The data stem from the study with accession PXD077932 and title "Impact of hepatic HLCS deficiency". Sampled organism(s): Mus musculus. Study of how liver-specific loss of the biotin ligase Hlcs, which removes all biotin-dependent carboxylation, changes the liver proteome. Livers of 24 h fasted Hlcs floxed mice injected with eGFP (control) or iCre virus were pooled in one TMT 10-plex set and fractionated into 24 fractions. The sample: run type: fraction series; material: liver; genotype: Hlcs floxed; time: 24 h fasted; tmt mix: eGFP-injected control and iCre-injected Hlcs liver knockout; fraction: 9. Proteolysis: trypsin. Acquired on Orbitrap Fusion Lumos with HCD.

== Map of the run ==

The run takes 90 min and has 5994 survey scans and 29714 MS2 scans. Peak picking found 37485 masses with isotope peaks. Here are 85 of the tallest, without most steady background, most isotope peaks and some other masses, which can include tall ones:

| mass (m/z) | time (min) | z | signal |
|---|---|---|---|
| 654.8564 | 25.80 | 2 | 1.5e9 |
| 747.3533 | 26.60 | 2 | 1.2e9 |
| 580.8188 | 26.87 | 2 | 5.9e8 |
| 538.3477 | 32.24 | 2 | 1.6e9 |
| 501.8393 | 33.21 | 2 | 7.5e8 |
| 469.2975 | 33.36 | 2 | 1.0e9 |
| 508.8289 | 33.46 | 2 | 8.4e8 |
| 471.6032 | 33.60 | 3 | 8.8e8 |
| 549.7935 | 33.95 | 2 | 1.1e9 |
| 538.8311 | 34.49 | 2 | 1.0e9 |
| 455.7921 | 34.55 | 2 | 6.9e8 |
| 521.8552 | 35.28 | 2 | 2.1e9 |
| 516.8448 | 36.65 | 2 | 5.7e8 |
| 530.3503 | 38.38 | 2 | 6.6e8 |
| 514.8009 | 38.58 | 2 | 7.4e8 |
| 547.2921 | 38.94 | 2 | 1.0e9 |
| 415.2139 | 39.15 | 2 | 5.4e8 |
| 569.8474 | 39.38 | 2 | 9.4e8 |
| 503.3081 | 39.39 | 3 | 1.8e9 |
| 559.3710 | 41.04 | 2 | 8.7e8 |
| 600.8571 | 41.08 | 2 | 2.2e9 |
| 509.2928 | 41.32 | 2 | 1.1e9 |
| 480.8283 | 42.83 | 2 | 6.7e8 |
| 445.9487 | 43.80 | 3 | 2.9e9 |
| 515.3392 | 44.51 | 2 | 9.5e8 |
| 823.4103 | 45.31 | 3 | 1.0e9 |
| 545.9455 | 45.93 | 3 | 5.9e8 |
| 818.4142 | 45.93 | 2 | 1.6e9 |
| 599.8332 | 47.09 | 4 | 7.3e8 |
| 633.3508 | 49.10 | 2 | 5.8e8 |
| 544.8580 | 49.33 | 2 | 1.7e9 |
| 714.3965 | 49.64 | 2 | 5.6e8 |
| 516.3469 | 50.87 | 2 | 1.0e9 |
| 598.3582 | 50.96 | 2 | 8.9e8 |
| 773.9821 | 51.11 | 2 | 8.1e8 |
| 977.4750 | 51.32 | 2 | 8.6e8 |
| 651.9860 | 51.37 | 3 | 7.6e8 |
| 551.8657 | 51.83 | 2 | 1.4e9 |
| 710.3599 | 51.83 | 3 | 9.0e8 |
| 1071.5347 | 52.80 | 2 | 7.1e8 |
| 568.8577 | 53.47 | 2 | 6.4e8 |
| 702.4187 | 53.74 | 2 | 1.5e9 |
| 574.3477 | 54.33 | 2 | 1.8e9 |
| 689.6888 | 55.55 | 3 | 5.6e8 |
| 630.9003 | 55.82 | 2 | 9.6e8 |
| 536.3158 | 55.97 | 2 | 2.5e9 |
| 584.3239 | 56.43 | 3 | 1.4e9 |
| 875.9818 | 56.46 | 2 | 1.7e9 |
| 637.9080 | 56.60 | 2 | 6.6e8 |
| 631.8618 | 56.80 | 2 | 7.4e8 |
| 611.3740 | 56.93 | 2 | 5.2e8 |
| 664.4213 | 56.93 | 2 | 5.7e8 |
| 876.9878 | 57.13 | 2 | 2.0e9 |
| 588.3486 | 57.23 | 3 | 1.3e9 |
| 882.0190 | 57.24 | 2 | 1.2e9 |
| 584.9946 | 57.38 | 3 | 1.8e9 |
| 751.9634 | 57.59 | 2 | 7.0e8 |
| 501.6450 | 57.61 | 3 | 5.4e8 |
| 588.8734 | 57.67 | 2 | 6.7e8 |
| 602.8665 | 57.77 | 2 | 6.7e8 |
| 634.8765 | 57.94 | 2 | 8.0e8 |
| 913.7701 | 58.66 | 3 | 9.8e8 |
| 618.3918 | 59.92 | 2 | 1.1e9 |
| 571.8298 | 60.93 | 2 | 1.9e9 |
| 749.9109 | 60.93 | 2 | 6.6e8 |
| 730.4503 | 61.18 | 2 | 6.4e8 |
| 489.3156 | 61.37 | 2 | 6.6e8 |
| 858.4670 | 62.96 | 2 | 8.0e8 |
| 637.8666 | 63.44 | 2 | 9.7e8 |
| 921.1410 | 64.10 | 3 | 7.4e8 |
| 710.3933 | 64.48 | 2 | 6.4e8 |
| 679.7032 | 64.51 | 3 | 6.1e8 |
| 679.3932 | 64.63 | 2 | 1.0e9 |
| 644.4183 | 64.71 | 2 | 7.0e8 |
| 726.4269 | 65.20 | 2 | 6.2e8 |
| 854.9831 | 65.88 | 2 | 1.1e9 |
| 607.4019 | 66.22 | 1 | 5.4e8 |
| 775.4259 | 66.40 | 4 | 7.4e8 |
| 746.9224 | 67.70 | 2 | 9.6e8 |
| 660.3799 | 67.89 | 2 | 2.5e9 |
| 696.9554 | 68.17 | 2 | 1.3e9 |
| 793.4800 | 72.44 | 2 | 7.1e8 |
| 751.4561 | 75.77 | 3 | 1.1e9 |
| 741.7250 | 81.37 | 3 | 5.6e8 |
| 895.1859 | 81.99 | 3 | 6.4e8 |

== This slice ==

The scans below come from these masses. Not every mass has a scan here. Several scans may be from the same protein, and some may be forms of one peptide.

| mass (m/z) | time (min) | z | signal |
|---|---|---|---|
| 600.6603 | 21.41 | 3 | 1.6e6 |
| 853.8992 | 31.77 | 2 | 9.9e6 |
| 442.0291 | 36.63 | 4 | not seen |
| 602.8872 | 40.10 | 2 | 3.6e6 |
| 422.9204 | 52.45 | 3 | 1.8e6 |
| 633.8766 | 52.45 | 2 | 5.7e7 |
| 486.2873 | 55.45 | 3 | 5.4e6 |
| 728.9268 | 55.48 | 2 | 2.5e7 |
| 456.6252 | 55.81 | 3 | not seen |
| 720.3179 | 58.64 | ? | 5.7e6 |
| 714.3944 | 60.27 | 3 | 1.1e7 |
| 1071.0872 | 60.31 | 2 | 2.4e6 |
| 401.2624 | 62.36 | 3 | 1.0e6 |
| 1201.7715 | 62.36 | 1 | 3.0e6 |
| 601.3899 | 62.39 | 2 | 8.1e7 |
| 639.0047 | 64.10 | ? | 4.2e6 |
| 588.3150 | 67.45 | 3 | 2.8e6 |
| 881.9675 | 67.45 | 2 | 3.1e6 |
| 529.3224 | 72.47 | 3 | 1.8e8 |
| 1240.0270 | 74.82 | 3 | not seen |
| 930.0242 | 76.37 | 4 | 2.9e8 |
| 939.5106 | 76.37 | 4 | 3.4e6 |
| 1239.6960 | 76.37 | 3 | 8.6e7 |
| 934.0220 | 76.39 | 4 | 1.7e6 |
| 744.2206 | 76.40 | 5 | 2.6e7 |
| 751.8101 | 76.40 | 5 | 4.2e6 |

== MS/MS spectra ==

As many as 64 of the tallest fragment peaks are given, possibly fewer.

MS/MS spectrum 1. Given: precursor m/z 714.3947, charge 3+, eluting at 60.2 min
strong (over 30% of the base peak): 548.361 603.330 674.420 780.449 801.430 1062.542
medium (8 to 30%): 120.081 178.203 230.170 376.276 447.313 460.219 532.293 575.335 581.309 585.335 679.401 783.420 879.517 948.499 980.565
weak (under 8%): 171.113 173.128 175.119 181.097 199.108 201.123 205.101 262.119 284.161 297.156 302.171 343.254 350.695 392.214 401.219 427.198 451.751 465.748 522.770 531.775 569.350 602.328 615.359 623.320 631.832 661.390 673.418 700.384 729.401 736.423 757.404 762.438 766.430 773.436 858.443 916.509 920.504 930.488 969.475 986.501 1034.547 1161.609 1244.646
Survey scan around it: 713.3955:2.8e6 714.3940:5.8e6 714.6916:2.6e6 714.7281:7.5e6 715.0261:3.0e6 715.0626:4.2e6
Assigned peaks: {"y1+ +K[TMT6plex]": 376.276, "y2+ +A": 447.313, "y3+ +T": 548.361, "y4+ +M": 679.401, "y5+ +T": 780.449, "y6+ +V": 879.517, "y7+ +T": 980.565, "b4+": 532.293, "b5+ +A": 603.330, "b6+ +P": 700.384, "b7+ +T": 801.430, "b8+ +F": 948.499, "b9+ +N": 1062.542, "b10+ +V": 1161.609, "y4-H2O+": 661.390, "y5-H2O+": 762.438, "b7-H2O+": 783.420, "b8-H2O+": 930.488, "b11-H2O+": 1244.646, "a5+": 575.335, "a7+": 773.436, "a8+": 920.504, "a9+": 1034.547, "internal PT-CO": 171.113, "internal VT-CO": 173.128, "internal PT-H2O": 181.097, "internal PT": 199.108, "internal VT": 201.123, "internal FN": 262.119, "internal TVT-H2O": 284.161, "internal TVT": 302.171, "internal PTFN": 460.219, "imm(F)": 120.081, "tag ion": 230.170}
Matches:
* [TMT6plex]-STGGAPTFNVTVTMTAK[TMT6plex] (confidence 0.99)

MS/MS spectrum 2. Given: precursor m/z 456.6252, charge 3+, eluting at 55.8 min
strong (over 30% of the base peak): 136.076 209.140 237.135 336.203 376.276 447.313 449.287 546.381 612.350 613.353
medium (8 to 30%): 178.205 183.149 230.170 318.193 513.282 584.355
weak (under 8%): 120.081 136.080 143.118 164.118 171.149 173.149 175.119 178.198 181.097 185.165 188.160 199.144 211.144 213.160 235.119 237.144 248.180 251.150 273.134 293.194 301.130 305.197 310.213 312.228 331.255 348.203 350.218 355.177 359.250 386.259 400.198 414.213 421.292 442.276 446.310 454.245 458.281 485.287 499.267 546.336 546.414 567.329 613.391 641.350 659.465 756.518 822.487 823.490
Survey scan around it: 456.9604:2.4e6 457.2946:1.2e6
Assigned peaks: {"y1+ +K[TMT6plex]": 376.276, "y2+ +A": 447.313, "y3+ +V": 546.381, "y4+ +L": 659.465, "y5+ +P": 756.518, "b2+ +HV": 237.135, "b3+ +V": 336.203, "b4+ +L": 449.287, "b5+ +Y": 612.350, "b7+ +PL": 822.487, "y1-NH3+": 359.250, "b3-H2O+": 318.193, "a2+": 209.140, "a4+": 421.292, "a5+": 584.355, "internal VV-CO": 171.149, "internal PL-CO": 183.149, "internal VL-CO": 185.165, "internal VV": 199.144, "internal PL": 211.144, "internal VL": 213.160, "internal PLV": 310.213, "internal VVL": 312.228, "imm(Y)": 136.076, "tag ion": 230.170}
Matches:
* HVVLYPLVAK[TMT6plex] (confidence 0.99)

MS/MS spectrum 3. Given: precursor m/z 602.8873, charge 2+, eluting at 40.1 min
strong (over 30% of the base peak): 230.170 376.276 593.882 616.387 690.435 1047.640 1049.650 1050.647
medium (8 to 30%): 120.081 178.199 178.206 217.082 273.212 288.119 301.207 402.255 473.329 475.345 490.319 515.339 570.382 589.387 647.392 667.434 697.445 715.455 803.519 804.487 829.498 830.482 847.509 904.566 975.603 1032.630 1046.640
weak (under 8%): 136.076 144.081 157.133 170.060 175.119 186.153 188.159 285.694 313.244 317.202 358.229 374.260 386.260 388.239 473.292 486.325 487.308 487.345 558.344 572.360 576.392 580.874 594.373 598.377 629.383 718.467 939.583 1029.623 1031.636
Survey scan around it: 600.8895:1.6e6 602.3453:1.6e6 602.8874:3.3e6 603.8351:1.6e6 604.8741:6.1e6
Assigned peaks: {"y1+ +K[TMT6plex]": 376.276, "y2+ +N": 490.319, "y3+ +V": 589.387, "y4+ +T": 690.435, "y5+ +L": 803.519, "y6+ +T": 904.566, "b1+ +[TMT6plex]-A": 301.207, "b2+ +T": 402.255, "b3+ +L": 515.339, "b4+ +T": 616.387, "b5+ +V": 715.455, "b6+ +N": 829.498, "y2-NH3+": 473.292, "y3-NH3+": 572.360, "b4-H2O+": 598.377, "b5-H2O+": 697.445, "a1+": 273.212, "a2+": 374.260, "a3+": 487.345, "parent-H2O++": 593.882, "parent-NH3++": 594.373, "tag ion": 230.170}
Matches:
* [TMT6plex]-ATLTVNK[TMT6plex] (confidence 0.85)
Probably mixed in: [TMT6plex]-SAVAASLK[TMT6plex], charge 2, m/z 602.89; its peaks: b2+ 388.239, b3+ 487.308, b4+ 558.344, y3+ 576.392, b5+ 629.383, y5+ 718.467

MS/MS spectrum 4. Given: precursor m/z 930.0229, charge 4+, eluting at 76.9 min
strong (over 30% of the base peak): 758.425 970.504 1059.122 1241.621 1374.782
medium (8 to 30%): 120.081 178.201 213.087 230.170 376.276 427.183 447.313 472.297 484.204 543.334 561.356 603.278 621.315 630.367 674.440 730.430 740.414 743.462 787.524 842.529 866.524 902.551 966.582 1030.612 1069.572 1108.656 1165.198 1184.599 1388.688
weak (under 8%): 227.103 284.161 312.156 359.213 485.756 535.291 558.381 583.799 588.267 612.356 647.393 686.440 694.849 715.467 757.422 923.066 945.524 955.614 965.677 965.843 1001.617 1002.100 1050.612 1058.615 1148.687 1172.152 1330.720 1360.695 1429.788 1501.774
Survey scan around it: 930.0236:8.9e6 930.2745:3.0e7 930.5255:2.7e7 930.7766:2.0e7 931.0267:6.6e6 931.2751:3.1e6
Assigned peaks: {"y1+ +K[TMT6plex]": 376.276, "y2+ +A": 447.313, "y3+ +N": 561.356, "y4+ +I": 674.440, "y5+ +I": 787.524, "y6+ +D": 902.551, "y7+ +V": 1001.617, "y8+ +F": 1148.687, "y10+ +PE": 1374.782, "y11++ +K[TMT6plex]": 866.524, "y12++ +L": 923.066, "y13++ +S": 966.582, "y14++ +A": 1002.100, "y15++ +G": 1030.612, "y16++ +G": 1059.122, "y17++ +V": 1108.656, "y18++ +L": 1165.198, "b1+ +[TMT6plex]-E": 359.213, "b2+ +L": 472.297, "b3+ +A": 543.334, "b4+ +S": 630.367, "b5+ +Q": 758.425, "b7+ +PD": 970.504, "b8+ +V": 1069.572, "b9+ +D": 1184.599, "b10+ +G": 1241.621, "b11+ +F": 1388.688, "b12+ +L": 1501.774, "b19++": 1172.152, "y16-NH3++": 1050.612, "b4-H2O+": 612.356, "b5-H2O+": 740.414, "a5+": 730.430, "a11+": 1360.695, "internal PD": 213.087, "internal PE": 227.103, "internal PDV": 312.156, "internal PDVD": 427.183, "internal PDVDG": 484.204, "internal SLK[TMT6plex]": 558.381, "internal PEFVD": 588.267, "imm(F)": 120.081, "tag ion": 230.170}
Matches:
* [TMT6plex]-ELASQPDVDGFLVGGASLK[TMT6plex]PEFVDIINAK[TMT6plex] (confidence 0.99)

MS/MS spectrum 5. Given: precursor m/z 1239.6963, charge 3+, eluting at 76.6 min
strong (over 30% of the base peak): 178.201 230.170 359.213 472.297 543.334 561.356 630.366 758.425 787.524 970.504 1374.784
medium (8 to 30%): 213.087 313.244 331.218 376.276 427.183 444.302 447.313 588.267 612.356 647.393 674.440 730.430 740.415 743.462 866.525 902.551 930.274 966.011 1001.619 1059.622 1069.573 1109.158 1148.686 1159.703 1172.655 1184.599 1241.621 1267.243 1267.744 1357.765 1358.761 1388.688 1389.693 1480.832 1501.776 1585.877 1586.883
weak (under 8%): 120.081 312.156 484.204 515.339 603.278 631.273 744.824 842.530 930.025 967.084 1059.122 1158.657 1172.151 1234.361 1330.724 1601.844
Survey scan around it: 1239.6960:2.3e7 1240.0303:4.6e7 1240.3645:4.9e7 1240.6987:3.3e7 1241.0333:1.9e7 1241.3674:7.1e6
Same neutral mass as scan 4, in a different charge state and at about the same time. Recurring here: scan 4's y4+, y5+, y6+, y7+, y8+, y10+, y11++ and y16++.
Assigned peaks: {"y1+ +K[TMT6plex]": 376.276, "y2+ +A": 447.313, "y3+ +N": 561.356, "y4+ +I": 674.440, "y5+ +I": 787.524, "y6+ +D": 902.551, "y7+ +V": 1001.619, "y8+ +F": 1148.686, "y10+ +PE": 1374.784, "y11++ +K[TMT6plex]": 866.525, "y16++": 1059.122, "y20++": 1267.243, "b1+ +[TMT6plex]-E": 359.213, "b2+ +L": 472.297, "b3+ +A": 543.334, "b4+ +S": 630.366, "b5+ +Q": 758.425, "b7+ +PD": 970.504, "b8+ +V": 1069.573, "b9+ +D": 1184.599, "b10+ +G": 1241.621, "b11+ +F": 1388.688, "b12+ +L": 1501.776, "b19++": 1172.151, "y10-NH3+": 1357.765, "b4-H2O+": 612.356, "b5-H2O+": 740.415, "a1+": 331.218, "a2+": 444.302, "a3+": 515.339, "a5+": 730.430, "internal PD": 213.087, "internal PDV": 312.156, "internal PDVD": 427.183, "internal PDVDG": 484.204, "internal PEFVD": 588.267, "internal PDVDGF": 631.273, "imm(F)": 120.081, "tag ion": 230.170, "b19++ iso1": 1172.655, "y20++ iso1": 1267.744, "y10-NH3+ iso1": 1358.761, "b11+ iso1": 1389.693}
Matches:
* [TMT6plex]-ELASQPDVDGFLVGGASLK[TMT6plex]PEFVDIINAK[TMT6plex] (confidence 0.99)

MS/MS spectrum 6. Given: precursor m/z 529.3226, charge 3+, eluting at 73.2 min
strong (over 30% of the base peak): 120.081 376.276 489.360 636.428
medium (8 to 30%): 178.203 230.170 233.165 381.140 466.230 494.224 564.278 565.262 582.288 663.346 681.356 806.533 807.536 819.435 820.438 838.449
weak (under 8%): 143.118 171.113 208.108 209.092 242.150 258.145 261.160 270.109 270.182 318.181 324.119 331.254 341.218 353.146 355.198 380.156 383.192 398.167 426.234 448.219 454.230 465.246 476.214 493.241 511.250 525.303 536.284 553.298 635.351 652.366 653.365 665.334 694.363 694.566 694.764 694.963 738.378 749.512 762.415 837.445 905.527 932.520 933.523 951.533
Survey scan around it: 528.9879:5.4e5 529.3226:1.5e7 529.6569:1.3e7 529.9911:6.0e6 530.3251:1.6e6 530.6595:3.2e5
Assigned peaks: nothing assigned
Matches: no confident match

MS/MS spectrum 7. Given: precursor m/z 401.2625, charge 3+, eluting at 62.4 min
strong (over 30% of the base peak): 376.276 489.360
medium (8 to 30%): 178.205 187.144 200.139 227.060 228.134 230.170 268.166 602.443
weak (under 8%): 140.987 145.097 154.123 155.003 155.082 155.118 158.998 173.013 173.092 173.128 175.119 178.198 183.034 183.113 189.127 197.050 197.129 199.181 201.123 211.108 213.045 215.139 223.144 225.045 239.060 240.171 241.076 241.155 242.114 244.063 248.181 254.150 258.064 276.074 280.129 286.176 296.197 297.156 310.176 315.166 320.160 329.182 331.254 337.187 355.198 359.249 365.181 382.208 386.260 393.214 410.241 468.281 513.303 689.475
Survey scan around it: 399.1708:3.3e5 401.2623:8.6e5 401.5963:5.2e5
Assigned peaks: {"y1+ +K[TMT6plex]": 376.276, "y2+ +L": 489.360, "y3+ +L": 602.443, "y4+ +S": 689.475, "b2+ +AT": 173.092, "b3+ +L": 286.176, "b5+ +NL": 513.303, "y1-NH3+": 359.249, "b2-H2O+": 155.082, "b3-H2O+": 268.166, "b4-H2O+": 382.208, "a2+": 145.097, "internal LS-CO": 173.128, "internal LS-H2O": 183.113, "internal TL-CO": 187.144, "internal TL-H2O": 197.129, "internal LN-CO": 200.139, "internal LS": 201.123, "internal TL": 215.139, "internal LN": 228.134, "internal NLS-H2O": 297.156, "internal NLS": 315.166, "internal TLN": 329.182, "tag ion": 230.170}
Matches:
* ATLNLSLLK[TMT6plex] (confidence 0.99)

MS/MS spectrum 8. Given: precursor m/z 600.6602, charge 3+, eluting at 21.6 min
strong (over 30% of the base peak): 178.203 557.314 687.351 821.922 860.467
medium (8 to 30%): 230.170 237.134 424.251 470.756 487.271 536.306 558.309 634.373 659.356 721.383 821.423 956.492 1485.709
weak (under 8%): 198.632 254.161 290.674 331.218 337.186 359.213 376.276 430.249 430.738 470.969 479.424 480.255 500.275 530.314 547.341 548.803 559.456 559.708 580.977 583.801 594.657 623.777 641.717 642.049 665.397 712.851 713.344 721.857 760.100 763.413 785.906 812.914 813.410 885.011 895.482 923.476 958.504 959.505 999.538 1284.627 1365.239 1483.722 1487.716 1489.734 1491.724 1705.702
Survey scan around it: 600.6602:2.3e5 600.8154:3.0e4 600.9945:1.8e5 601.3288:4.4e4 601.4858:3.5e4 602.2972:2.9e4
Assigned peaks: {"y1+ +K[TMT6plex]": 376.276, "y3+ +GN": 547.341, "y4+ +S": 634.373, "y5+ +E": 763.413, "y6+ +P": 860.467, "y6++": 430.738, "y8++ +PR": 557.314, "y12++": 721.383, "b1+ +[TMT6plex]-E": 359.213, "b2+ +A": 430.249, "b3+ +G": 487.271, "b4+ +A": 558.309, "b5+ +E": 687.351, "b7++ +PR": 470.756, "b9++ +PE": 583.801, "b12++ +SGN": 712.851, "y3-NH3+": 530.314, "y7-NH3+": 999.538, "y7-NH3++": 500.275, "y8-NH3++": 548.803, "b7-NH3+": 923.476, "a1+": 331.218, "a5+": 659.356, "parent-H2O+++": 594.657, "internal PR": 254.161, "internal EPRP": 480.255, "tag ion": 230.170}
Matches:
* [TMT6plex]-EAGAEPRPESGNK[TMT6plex] (confidence 0.99)

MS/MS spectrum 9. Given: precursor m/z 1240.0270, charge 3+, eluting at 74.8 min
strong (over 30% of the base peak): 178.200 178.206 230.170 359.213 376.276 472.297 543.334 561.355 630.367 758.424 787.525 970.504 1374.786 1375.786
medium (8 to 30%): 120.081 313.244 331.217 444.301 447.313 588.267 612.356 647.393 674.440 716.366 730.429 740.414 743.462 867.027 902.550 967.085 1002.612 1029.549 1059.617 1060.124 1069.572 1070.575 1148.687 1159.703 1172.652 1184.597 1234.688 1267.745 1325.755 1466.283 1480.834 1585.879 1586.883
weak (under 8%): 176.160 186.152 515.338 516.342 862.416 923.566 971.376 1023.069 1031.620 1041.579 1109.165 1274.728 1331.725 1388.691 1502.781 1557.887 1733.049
Assigned peaks: nothing assigned
Matches: not identified

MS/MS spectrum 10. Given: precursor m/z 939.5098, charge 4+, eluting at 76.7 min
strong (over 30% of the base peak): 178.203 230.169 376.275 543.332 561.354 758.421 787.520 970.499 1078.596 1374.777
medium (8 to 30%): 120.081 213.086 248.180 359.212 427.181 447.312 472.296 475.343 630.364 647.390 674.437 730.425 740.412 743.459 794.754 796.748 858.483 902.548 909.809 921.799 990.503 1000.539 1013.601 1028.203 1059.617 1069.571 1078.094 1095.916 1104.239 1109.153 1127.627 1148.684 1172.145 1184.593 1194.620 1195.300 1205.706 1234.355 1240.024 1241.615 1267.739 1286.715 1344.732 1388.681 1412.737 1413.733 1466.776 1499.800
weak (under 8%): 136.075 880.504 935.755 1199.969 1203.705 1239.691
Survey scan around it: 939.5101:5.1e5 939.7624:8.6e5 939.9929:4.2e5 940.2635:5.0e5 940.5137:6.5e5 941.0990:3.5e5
Against scan 5, the neutral mass is about 37.94 Da heavier. Recurring here: that scan's b19++, y1+, y2+, y3+, y4+, y5+, y6+ and y8+. Moved by the same mass, divided by the ion's charge: that scan's y10+ to 1412.737, y16++ to 1078.094.
Assigned peaks: {"y1+ +K[TMT6plex]": 376.275, "y2+ +A": 447.312, "y3+ +N": 561.354, "y4+ +I": 674.437, "y5+ +I": 787.520, "y6+ +D": 902.548, "y8+ +FV": 1148.684, "y10+ +PE[Cation:Ca]": 1412.737, "y16++": 1078.094, "y17++ +V": 1127.627, "b1+ +[TMT6plex]-E": 359.212, "b2+ +L": 472.296, "b3+ +A": 543.332, "b4+ +S": 630.364, "b5+ +Q": 758.421, "b7+ +PD": 970.499, "b8+ +V": 1069.571, "b9+ +D": 1184.593, "b10+ +G": 1241.615, "b11+ +F": 1388.681, "b19++": 1172.145, "b5-H2O+": 740.412, "a5+": 730.425, "internal PD": 213.086, "internal PDVD": 427.181, "imm(F)": 120.081, "tag ion": 230.169, "y10+ iso1": 1413.733}
Matches:
* [TMT6plex]-ELASQPDVDGFLVGGASLK[TMT6plex]PEFVDIINAK[TMT6plex] plus a calcium ion in place of two protons (+37.947 Da), site not determined (confidence 0.90)

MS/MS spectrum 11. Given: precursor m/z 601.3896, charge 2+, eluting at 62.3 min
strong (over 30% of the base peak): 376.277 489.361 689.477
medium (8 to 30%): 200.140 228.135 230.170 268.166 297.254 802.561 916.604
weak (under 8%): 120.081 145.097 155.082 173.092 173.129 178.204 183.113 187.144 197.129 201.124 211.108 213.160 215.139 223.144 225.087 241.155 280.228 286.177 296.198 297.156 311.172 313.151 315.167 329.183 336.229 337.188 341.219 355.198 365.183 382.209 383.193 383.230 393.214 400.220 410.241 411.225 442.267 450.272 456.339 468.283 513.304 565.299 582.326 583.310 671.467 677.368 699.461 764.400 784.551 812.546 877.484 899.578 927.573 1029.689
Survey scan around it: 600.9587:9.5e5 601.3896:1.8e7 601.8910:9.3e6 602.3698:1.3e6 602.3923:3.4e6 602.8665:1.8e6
Same neutral mass as scan 7, in a different charge state and at about the same time. The peaks in common include that scan's b2+, b3+, b5+, y1+, y2+ and y4+.
Assigned peaks: {"y1+ +K[TMT6plex]": 376.277, "y2+ +L": 489.361, "y4+ +SL": 689.477, "y5+ +L": 802.561, "y6+ +N": 916.604, "y7+ +L": 1029.689, "b2+ +AT": 173.092, "b3+ +L": 286.177, "b4+ +N": 400.220, "b5+ +L": 513.304, "y4-H2O+": 671.467, "y5-H2O+": 784.551, "y6-NH3+": 899.578, "b2-H2O+": 155.082, "b3-H2O+": 268.166, "b4-H2O+": 382.209, "b4-NH3+": 383.193, "b6-H2O+": 582.326, "b6-NH3+": 583.310, "a2+": 145.097, "internal LS-CO": 173.129, "internal LS-H2O": 183.113, "internal TL-CO": 187.144, "internal TL-H2O": 197.129, "internal LN-CO": 200.140, "internal LS": 201.124, "internal TL": 215.139, "internal LN": 228.135, "internal NLS-H2O": 297.156, "internal TLN-H2O": 311.172, "internal NLS": 315.167, "internal TLN": 329.183, "internal LNL": 341.219, "internal TLNL": 442.267, "tag ion": 230.170}
Matches:
* ATLNLSLLK[TMT6plex] (confidence 0.99)

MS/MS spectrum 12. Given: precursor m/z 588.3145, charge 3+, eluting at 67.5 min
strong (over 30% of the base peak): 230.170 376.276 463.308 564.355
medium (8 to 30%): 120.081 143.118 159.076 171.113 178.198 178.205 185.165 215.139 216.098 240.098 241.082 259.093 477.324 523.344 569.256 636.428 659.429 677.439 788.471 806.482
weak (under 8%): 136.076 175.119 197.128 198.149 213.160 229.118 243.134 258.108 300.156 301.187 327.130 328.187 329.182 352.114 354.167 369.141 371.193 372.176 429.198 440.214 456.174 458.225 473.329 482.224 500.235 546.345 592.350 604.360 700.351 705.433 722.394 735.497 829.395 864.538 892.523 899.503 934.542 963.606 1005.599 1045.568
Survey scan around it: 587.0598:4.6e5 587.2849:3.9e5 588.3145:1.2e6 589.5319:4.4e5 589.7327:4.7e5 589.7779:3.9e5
Assigned peaks: {"y1+ +K[TMT6plex]": 376.276, "y2+ +S": 463.308, "y3+ +T": 564.355, "y4+ +L": 677.439, "y5+ +E": 806.482, "y6+ +Q": 934.542, "b2+ +SA": 159.076, "b3+ +G": 216.098, "b4+ +L": 329.182, "b5+ +E": 458.225, "b7+ +EI": 700.351, "b8+ +E": 829.395, "y3-H2O+": 546.345, "y4-H2O+": 659.429, "y5-H2O+": 788.471, "y7-H2O+": 1045.568, "b5-H2O+": 440.214, "b6-H2O+": 569.256, "a4+": 301.187, "internal GL-CO": 143.118, "internal GL": 171.113, "internal LT-H2O": 197.128, "internal LT": 215.139, "internal EQ-H2O": 240.098, "internal EE-H2O": 241.082, "internal LE": 243.134, "internal EQ": 258.108, "internal EE": 259.093, "internal GLE": 300.156, "internal LEE-H2O": 354.167, "internal IEQ": 371.193, "internal LEE": 372.176, "internal GLEE": 429.198, "internal EIEQ": 500.235, "tag ion": 230.170}
Matches:
* SAGLEEIEQELTSK[TMT6plex] (confidence 0.99)

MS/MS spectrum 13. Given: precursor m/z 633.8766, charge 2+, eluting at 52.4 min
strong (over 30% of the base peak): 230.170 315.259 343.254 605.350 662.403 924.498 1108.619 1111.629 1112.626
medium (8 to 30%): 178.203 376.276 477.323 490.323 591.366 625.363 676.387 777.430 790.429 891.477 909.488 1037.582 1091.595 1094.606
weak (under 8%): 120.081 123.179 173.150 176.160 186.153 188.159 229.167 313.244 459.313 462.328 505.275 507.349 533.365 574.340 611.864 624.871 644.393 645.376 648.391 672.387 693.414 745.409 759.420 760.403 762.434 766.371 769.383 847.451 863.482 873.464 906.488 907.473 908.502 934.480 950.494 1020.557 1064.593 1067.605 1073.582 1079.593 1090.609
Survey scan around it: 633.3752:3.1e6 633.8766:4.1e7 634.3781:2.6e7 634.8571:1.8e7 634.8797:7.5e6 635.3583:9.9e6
Assigned peaks: {"y1+ +K[TMT6plex]": 376.276, "y2+ +T": 477.323, "y3+ +N": 591.366, "y4+ +A": 662.403, "y5+ +D": 777.430, "y6+ +F": 924.498, "b1+ +[TMT6plex]-I": 343.254, "b2+ +F": 490.323, "b3+ +D": 605.350, "b4+ +A": 676.387, "b5+ +N": 790.429, "b6+ +T": 891.477, "y2-H2O+": 459.313, "y3-NH3+": 574.340, "y4-H2O+": 644.393, "y4-NH3+": 645.376, "y5-H2O+": 759.420, "y5-NH3+": 760.403, "y6-H2O+": 906.488, "y6-NH3+": 907.473, "b6-H2O+": 873.464, "a1+": 315.259, "a2+": 462.328, "a4+": 648.391, "a5+": 762.434, "a6+": 863.482, "parent-H2O++": 624.871, "parent-NH3++": 625.363, "imm(F)": 120.081, "tag ion": 230.170}
Matches:
* [TMT6plex]-IFDANTK[TMT6plex] (confidence 0.90)

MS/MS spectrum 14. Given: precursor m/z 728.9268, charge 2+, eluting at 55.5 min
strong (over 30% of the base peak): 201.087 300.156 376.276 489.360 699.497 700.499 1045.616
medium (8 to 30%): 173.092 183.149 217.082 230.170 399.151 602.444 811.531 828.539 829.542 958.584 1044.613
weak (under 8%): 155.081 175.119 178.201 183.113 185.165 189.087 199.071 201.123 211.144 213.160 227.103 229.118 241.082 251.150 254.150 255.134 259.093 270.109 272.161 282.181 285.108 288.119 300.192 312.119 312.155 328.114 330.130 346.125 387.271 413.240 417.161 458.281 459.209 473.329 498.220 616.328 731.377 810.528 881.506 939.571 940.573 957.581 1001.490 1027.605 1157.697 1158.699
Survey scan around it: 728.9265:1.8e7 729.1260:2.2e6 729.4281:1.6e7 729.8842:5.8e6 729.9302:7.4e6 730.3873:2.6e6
Assigned peaks: {"y1+ +K[TMT6plex]": 376.276, "y2+ +L": 489.360, "y3+ +I": 602.444, "y4+ +P": 699.497, "y5+ +E": 828.539, "y6+ +E": 957.581, "y7+ +S": 1044.613, "y8+ +L": 1157.697, "b2+ +AE": 201.087, "b3+ +V": 300.156, "b4+ +L": 413.240, "y5-H2O+": 810.528, "y6-H2O+": 939.571, "a2+": 173.092, "a3+": 272.161, "internal LS-H2O": 183.113, "internal PI-CO": 183.149, "internal VL-CO": 185.165, "internal SE-CO": 189.087, "internal SE-H2O": 199.071, "internal LS": 201.123, "internal PI": 211.144, "internal VL": 213.160, "internal SE": 217.082, "internal EP": 227.103, "internal EV": 229.118, "internal EE-H2O": 241.082, "internal EE": 259.093, "internal VLS-H2O": 282.181, "internal VLS": 300.192, "internal SEE-H2O": 328.114, "internal SEE": 346.125, "internal LSEE": 459.209, "tag ion": 230.170}
Matches:
* AEVLSEEPILK[TMT6plex] (confidence 0.99)

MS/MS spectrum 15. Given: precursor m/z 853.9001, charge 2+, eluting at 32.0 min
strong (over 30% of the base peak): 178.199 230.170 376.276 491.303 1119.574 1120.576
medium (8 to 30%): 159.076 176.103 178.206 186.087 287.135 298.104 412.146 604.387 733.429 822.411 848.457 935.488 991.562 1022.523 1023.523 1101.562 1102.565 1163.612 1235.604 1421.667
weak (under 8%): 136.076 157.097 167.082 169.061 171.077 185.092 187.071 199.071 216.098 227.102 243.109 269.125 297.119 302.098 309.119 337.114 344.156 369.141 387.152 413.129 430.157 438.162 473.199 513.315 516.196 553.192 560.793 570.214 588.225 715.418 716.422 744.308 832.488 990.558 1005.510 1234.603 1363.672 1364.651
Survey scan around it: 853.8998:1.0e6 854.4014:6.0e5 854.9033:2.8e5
Assigned peaks: {"y1+ +K[TMT6plex]": 376.276, "y2+ +D": 491.303, "y3+ +L": 604.387, "y4+ +E": 733.429, "y5+ +D": 848.457, "y6+ +S": 935.488, "y7+ +S": 1022.523, "y8+ +P": 1119.574, "y9+ +D": 1234.603, "b2+ +TG": 159.076, "b3+ +Q": 287.135, "b4+ +G": 344.156, "b5+ +E": 473.199, "b6+ +D": 588.225, "y4-H2O+": 715.418, "y8-H2O+": 1101.562, "b3-H2O+": 269.125, "b6-H2O+": 570.214, "internal PS-CO": 157.097, "internal PS-H2O": 167.082, "internal GE-H2O": 169.061, "internal PS": 185.092, "internal GQ": 186.087, "internal GE": 187.071, "internal GQG": 243.109, "internal GED": 302.098, "internal DPSS": 387.152, "internal QGED": 430.157, "internal PSSDE": 516.196, "tag ion": 230.170, "y7+ iso1": 1023.523, "y8+ iso1": 1120.576}
Matches:
* TGQGEDPSSDELDK[TMT6plex] (confidence 0.99)

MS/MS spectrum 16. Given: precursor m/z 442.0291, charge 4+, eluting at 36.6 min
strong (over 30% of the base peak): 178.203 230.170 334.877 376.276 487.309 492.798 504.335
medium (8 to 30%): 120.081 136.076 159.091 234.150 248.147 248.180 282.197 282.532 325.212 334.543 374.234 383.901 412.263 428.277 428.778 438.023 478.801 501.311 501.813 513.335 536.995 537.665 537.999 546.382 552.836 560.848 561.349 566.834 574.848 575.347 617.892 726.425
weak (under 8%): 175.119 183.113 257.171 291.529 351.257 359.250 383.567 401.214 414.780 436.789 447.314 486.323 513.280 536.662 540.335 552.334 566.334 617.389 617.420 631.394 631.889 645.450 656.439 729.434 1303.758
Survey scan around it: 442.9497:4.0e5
Assigned peaks: {"y1+ +K[TMT6plex]": 376.276, "y2+ +Q": 504.335, "y3+ +I": 617.420, "b3++ +[TMT6plex]-K[TMT6plex]RE": 436.789, "b3+++": 291.529, "b4++ +E": 501.311, "b4+++": 334.543, "b5++ +F": 574.848, "b5+++": 383.567, "y1-NH3+": 359.250, "y2-H2O+": 486.323, "y2-NH3+": 487.309, "y4-NH3++": 374.234, "b3-NH3++": 428.277, "b4-NH3++": 492.798, "b5-NH3++": 566.334, "imm(F)": 120.081, "tag ion": 230.170, "b4++ iso1": 501.813}
Matches:
* [TMT6plex]-K[TMT6plex]REEFIQK[TMT6plex] (confidence 0.98)

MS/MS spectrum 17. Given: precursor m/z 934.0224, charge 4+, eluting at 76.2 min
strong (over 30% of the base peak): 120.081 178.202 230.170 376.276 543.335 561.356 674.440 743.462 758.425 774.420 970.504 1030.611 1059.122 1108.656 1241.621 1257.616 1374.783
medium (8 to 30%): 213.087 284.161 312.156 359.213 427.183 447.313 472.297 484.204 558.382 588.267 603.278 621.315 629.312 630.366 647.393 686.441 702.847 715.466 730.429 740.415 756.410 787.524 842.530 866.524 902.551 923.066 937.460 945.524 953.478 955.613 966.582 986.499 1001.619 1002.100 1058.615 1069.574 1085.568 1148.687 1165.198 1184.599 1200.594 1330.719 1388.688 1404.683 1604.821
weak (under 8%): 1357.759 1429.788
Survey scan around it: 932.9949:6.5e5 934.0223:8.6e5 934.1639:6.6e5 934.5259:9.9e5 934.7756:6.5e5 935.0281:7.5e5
Relative to scan 5, the neutral mass is about 15.99 Da heavier. Recurring here: that scan's y4+, y5+, y6+, y7+, y8+, y10+, y11++ and y16++. Moved by the same mass: that scan's b7+ to 986.499, b8+ to 1085.568, b9+ to 1200.594, b10+ to 1257.616, b11+ to 1404.683.
Assigned peaks: {"y1+ +K[TMT6plex]": 376.276, "y2+ +A": 447.313, "y3+ +N": 561.356, "y4+ +I": 674.440, "y5+ +I": 787.524, "y6+ +D": 902.551, "y7+ +V": 1001.619, "y8+ +F": 1148.687, "y10+ +PE": 1374.783, "y11++ +K[TMT6plex]": 866.524, "y12++ +L": 923.066, "y13++ +S": 966.582, "y14++ +A": 1002.100, "y15++ +G": 1030.611, "y16++ +G": 1059.122, "y17++ +V": 1108.656, "y18++ +L": 1165.198, "b1+ +[TMT6plex]-E": 359.213, "b2+ +L": 472.297, "b3+ +A": 543.335, "b4+ +S": 630.366, "b5+ +Q": 758.425, "b7+ +P[Oxidation]D": 986.499, "b8+ +V": 1085.568, "b9+ +D": 1200.594, "b10+ +G": 1257.616, "b11+ +F": 1404.683, "y10-NH3+": 1357.759, "b5-H2O+": 740.415, "a5+": 730.429, "internal SLK[TMT6plex]": 558.382, "internal PEFVD": 588.267, "imm(F)": 120.081, "tag ion": 230.170}
Matches:
* [TMT6plex]-ELASQP[Oxidation]DVDGFLVGGASLK[TMT6plex]PEFVDIINAK[TMT6plex] (confidence 0.55)

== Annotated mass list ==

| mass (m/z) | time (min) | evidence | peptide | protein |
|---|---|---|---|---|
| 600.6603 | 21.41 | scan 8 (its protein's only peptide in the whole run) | [TMT6plex]-EAGAEPRPESGNK[TMT6plex] | Alg9 (rests on one peptide) |
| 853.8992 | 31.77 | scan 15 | TGQGEDPSSDELDK[TMT6plex] | Ufl1 |
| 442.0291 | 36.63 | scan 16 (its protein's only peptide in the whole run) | [TMT6plex]-K[TMT6plex]REEFIQK[TMT6plex] | Srpra (rests on one peptide) |
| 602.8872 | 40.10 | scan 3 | [TMT6plex]-ATLTVNK[TMT6plex] | - |
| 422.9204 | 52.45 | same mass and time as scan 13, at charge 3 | [TMT6plex]-IFDANTK[TMT6plex] | - |
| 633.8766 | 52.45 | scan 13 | [TMT6plex]-IFDANTK[TMT6plex] | - |
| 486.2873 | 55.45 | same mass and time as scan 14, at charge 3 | AEVLSEEPILK[TMT6plex] | Bzw1 |
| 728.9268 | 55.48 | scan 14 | AEVLSEEPILK[TMT6plex] | Bzw1 |
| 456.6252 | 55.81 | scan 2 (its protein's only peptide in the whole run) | HVVLYPLVAK[TMT6plex] | Aip (rests on one peptide) |
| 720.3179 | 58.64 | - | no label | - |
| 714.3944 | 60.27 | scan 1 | [TMT6plex]-STGGAPTFNVTVTMTAK[TMT6plex] | Pfn1 |
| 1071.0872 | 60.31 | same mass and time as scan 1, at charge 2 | [TMT6plex]-STGGAPTFNVTVTMTAK[TMT6plex] | Pfn1 |
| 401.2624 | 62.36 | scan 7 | ATLNLSLLK[TMT6plex] | Tst |
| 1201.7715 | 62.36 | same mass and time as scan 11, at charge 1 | ATLNLSLLK[TMT6plex] | Tst |
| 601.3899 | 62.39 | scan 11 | ATLNLSLLK[TMT6plex] | Tst |
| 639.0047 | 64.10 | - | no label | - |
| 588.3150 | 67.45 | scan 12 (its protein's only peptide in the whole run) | SAGLEEIEQELTSK[TMT6plex] | Bcas3 (rests on one peptide) |
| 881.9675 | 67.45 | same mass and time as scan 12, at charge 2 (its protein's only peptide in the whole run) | SAGLEEIEQELTSK[TMT6plex] | Bcas3 (rests on one peptide) |
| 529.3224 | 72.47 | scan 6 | no label | - |
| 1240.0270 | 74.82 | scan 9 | no label | - |
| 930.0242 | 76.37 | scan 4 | [TMT6plex]-ELASQPDVDGFLVGGASLK[TMT6plex]PEFVDIINAK[TMT6plex] | Tpi1 |
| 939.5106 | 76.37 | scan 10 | [TMT6plex]-ELASQPDVDGFLVGGASLK[TMT6plex]PEFVDIINAK[TMT6plex] + a calcium ion in place of two protons (+37.947 Da) (site open) | Tpi1 |
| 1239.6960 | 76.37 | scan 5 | [TMT6plex]-ELASQPDVDGFLVGGASLK[TMT6plex]PEFVDIINAK[TMT6plex] | Tpi1 |
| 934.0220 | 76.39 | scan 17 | [TMT6plex]-ELASQP[Oxidation]DVDGFLVGGASLK[TMT6plex]PEFVDIINAK[TMT6plex] (uncertain) | Tpi1, if the peptide is right |
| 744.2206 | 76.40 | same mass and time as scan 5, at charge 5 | [TMT6plex]-ELASQPDVDGFLVGGASLK[TMT6plex]PEFVDIINAK[TMT6plex] | Tpi1 |
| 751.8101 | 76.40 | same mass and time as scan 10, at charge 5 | [TMT6plex]-ELASQPDVDGFLVGGASLK[TMT6plex]PEFVDIINAK[TMT6plex] plus a calcium ion in place of two protons (+37.947 Da), site not determined | Tpi1 |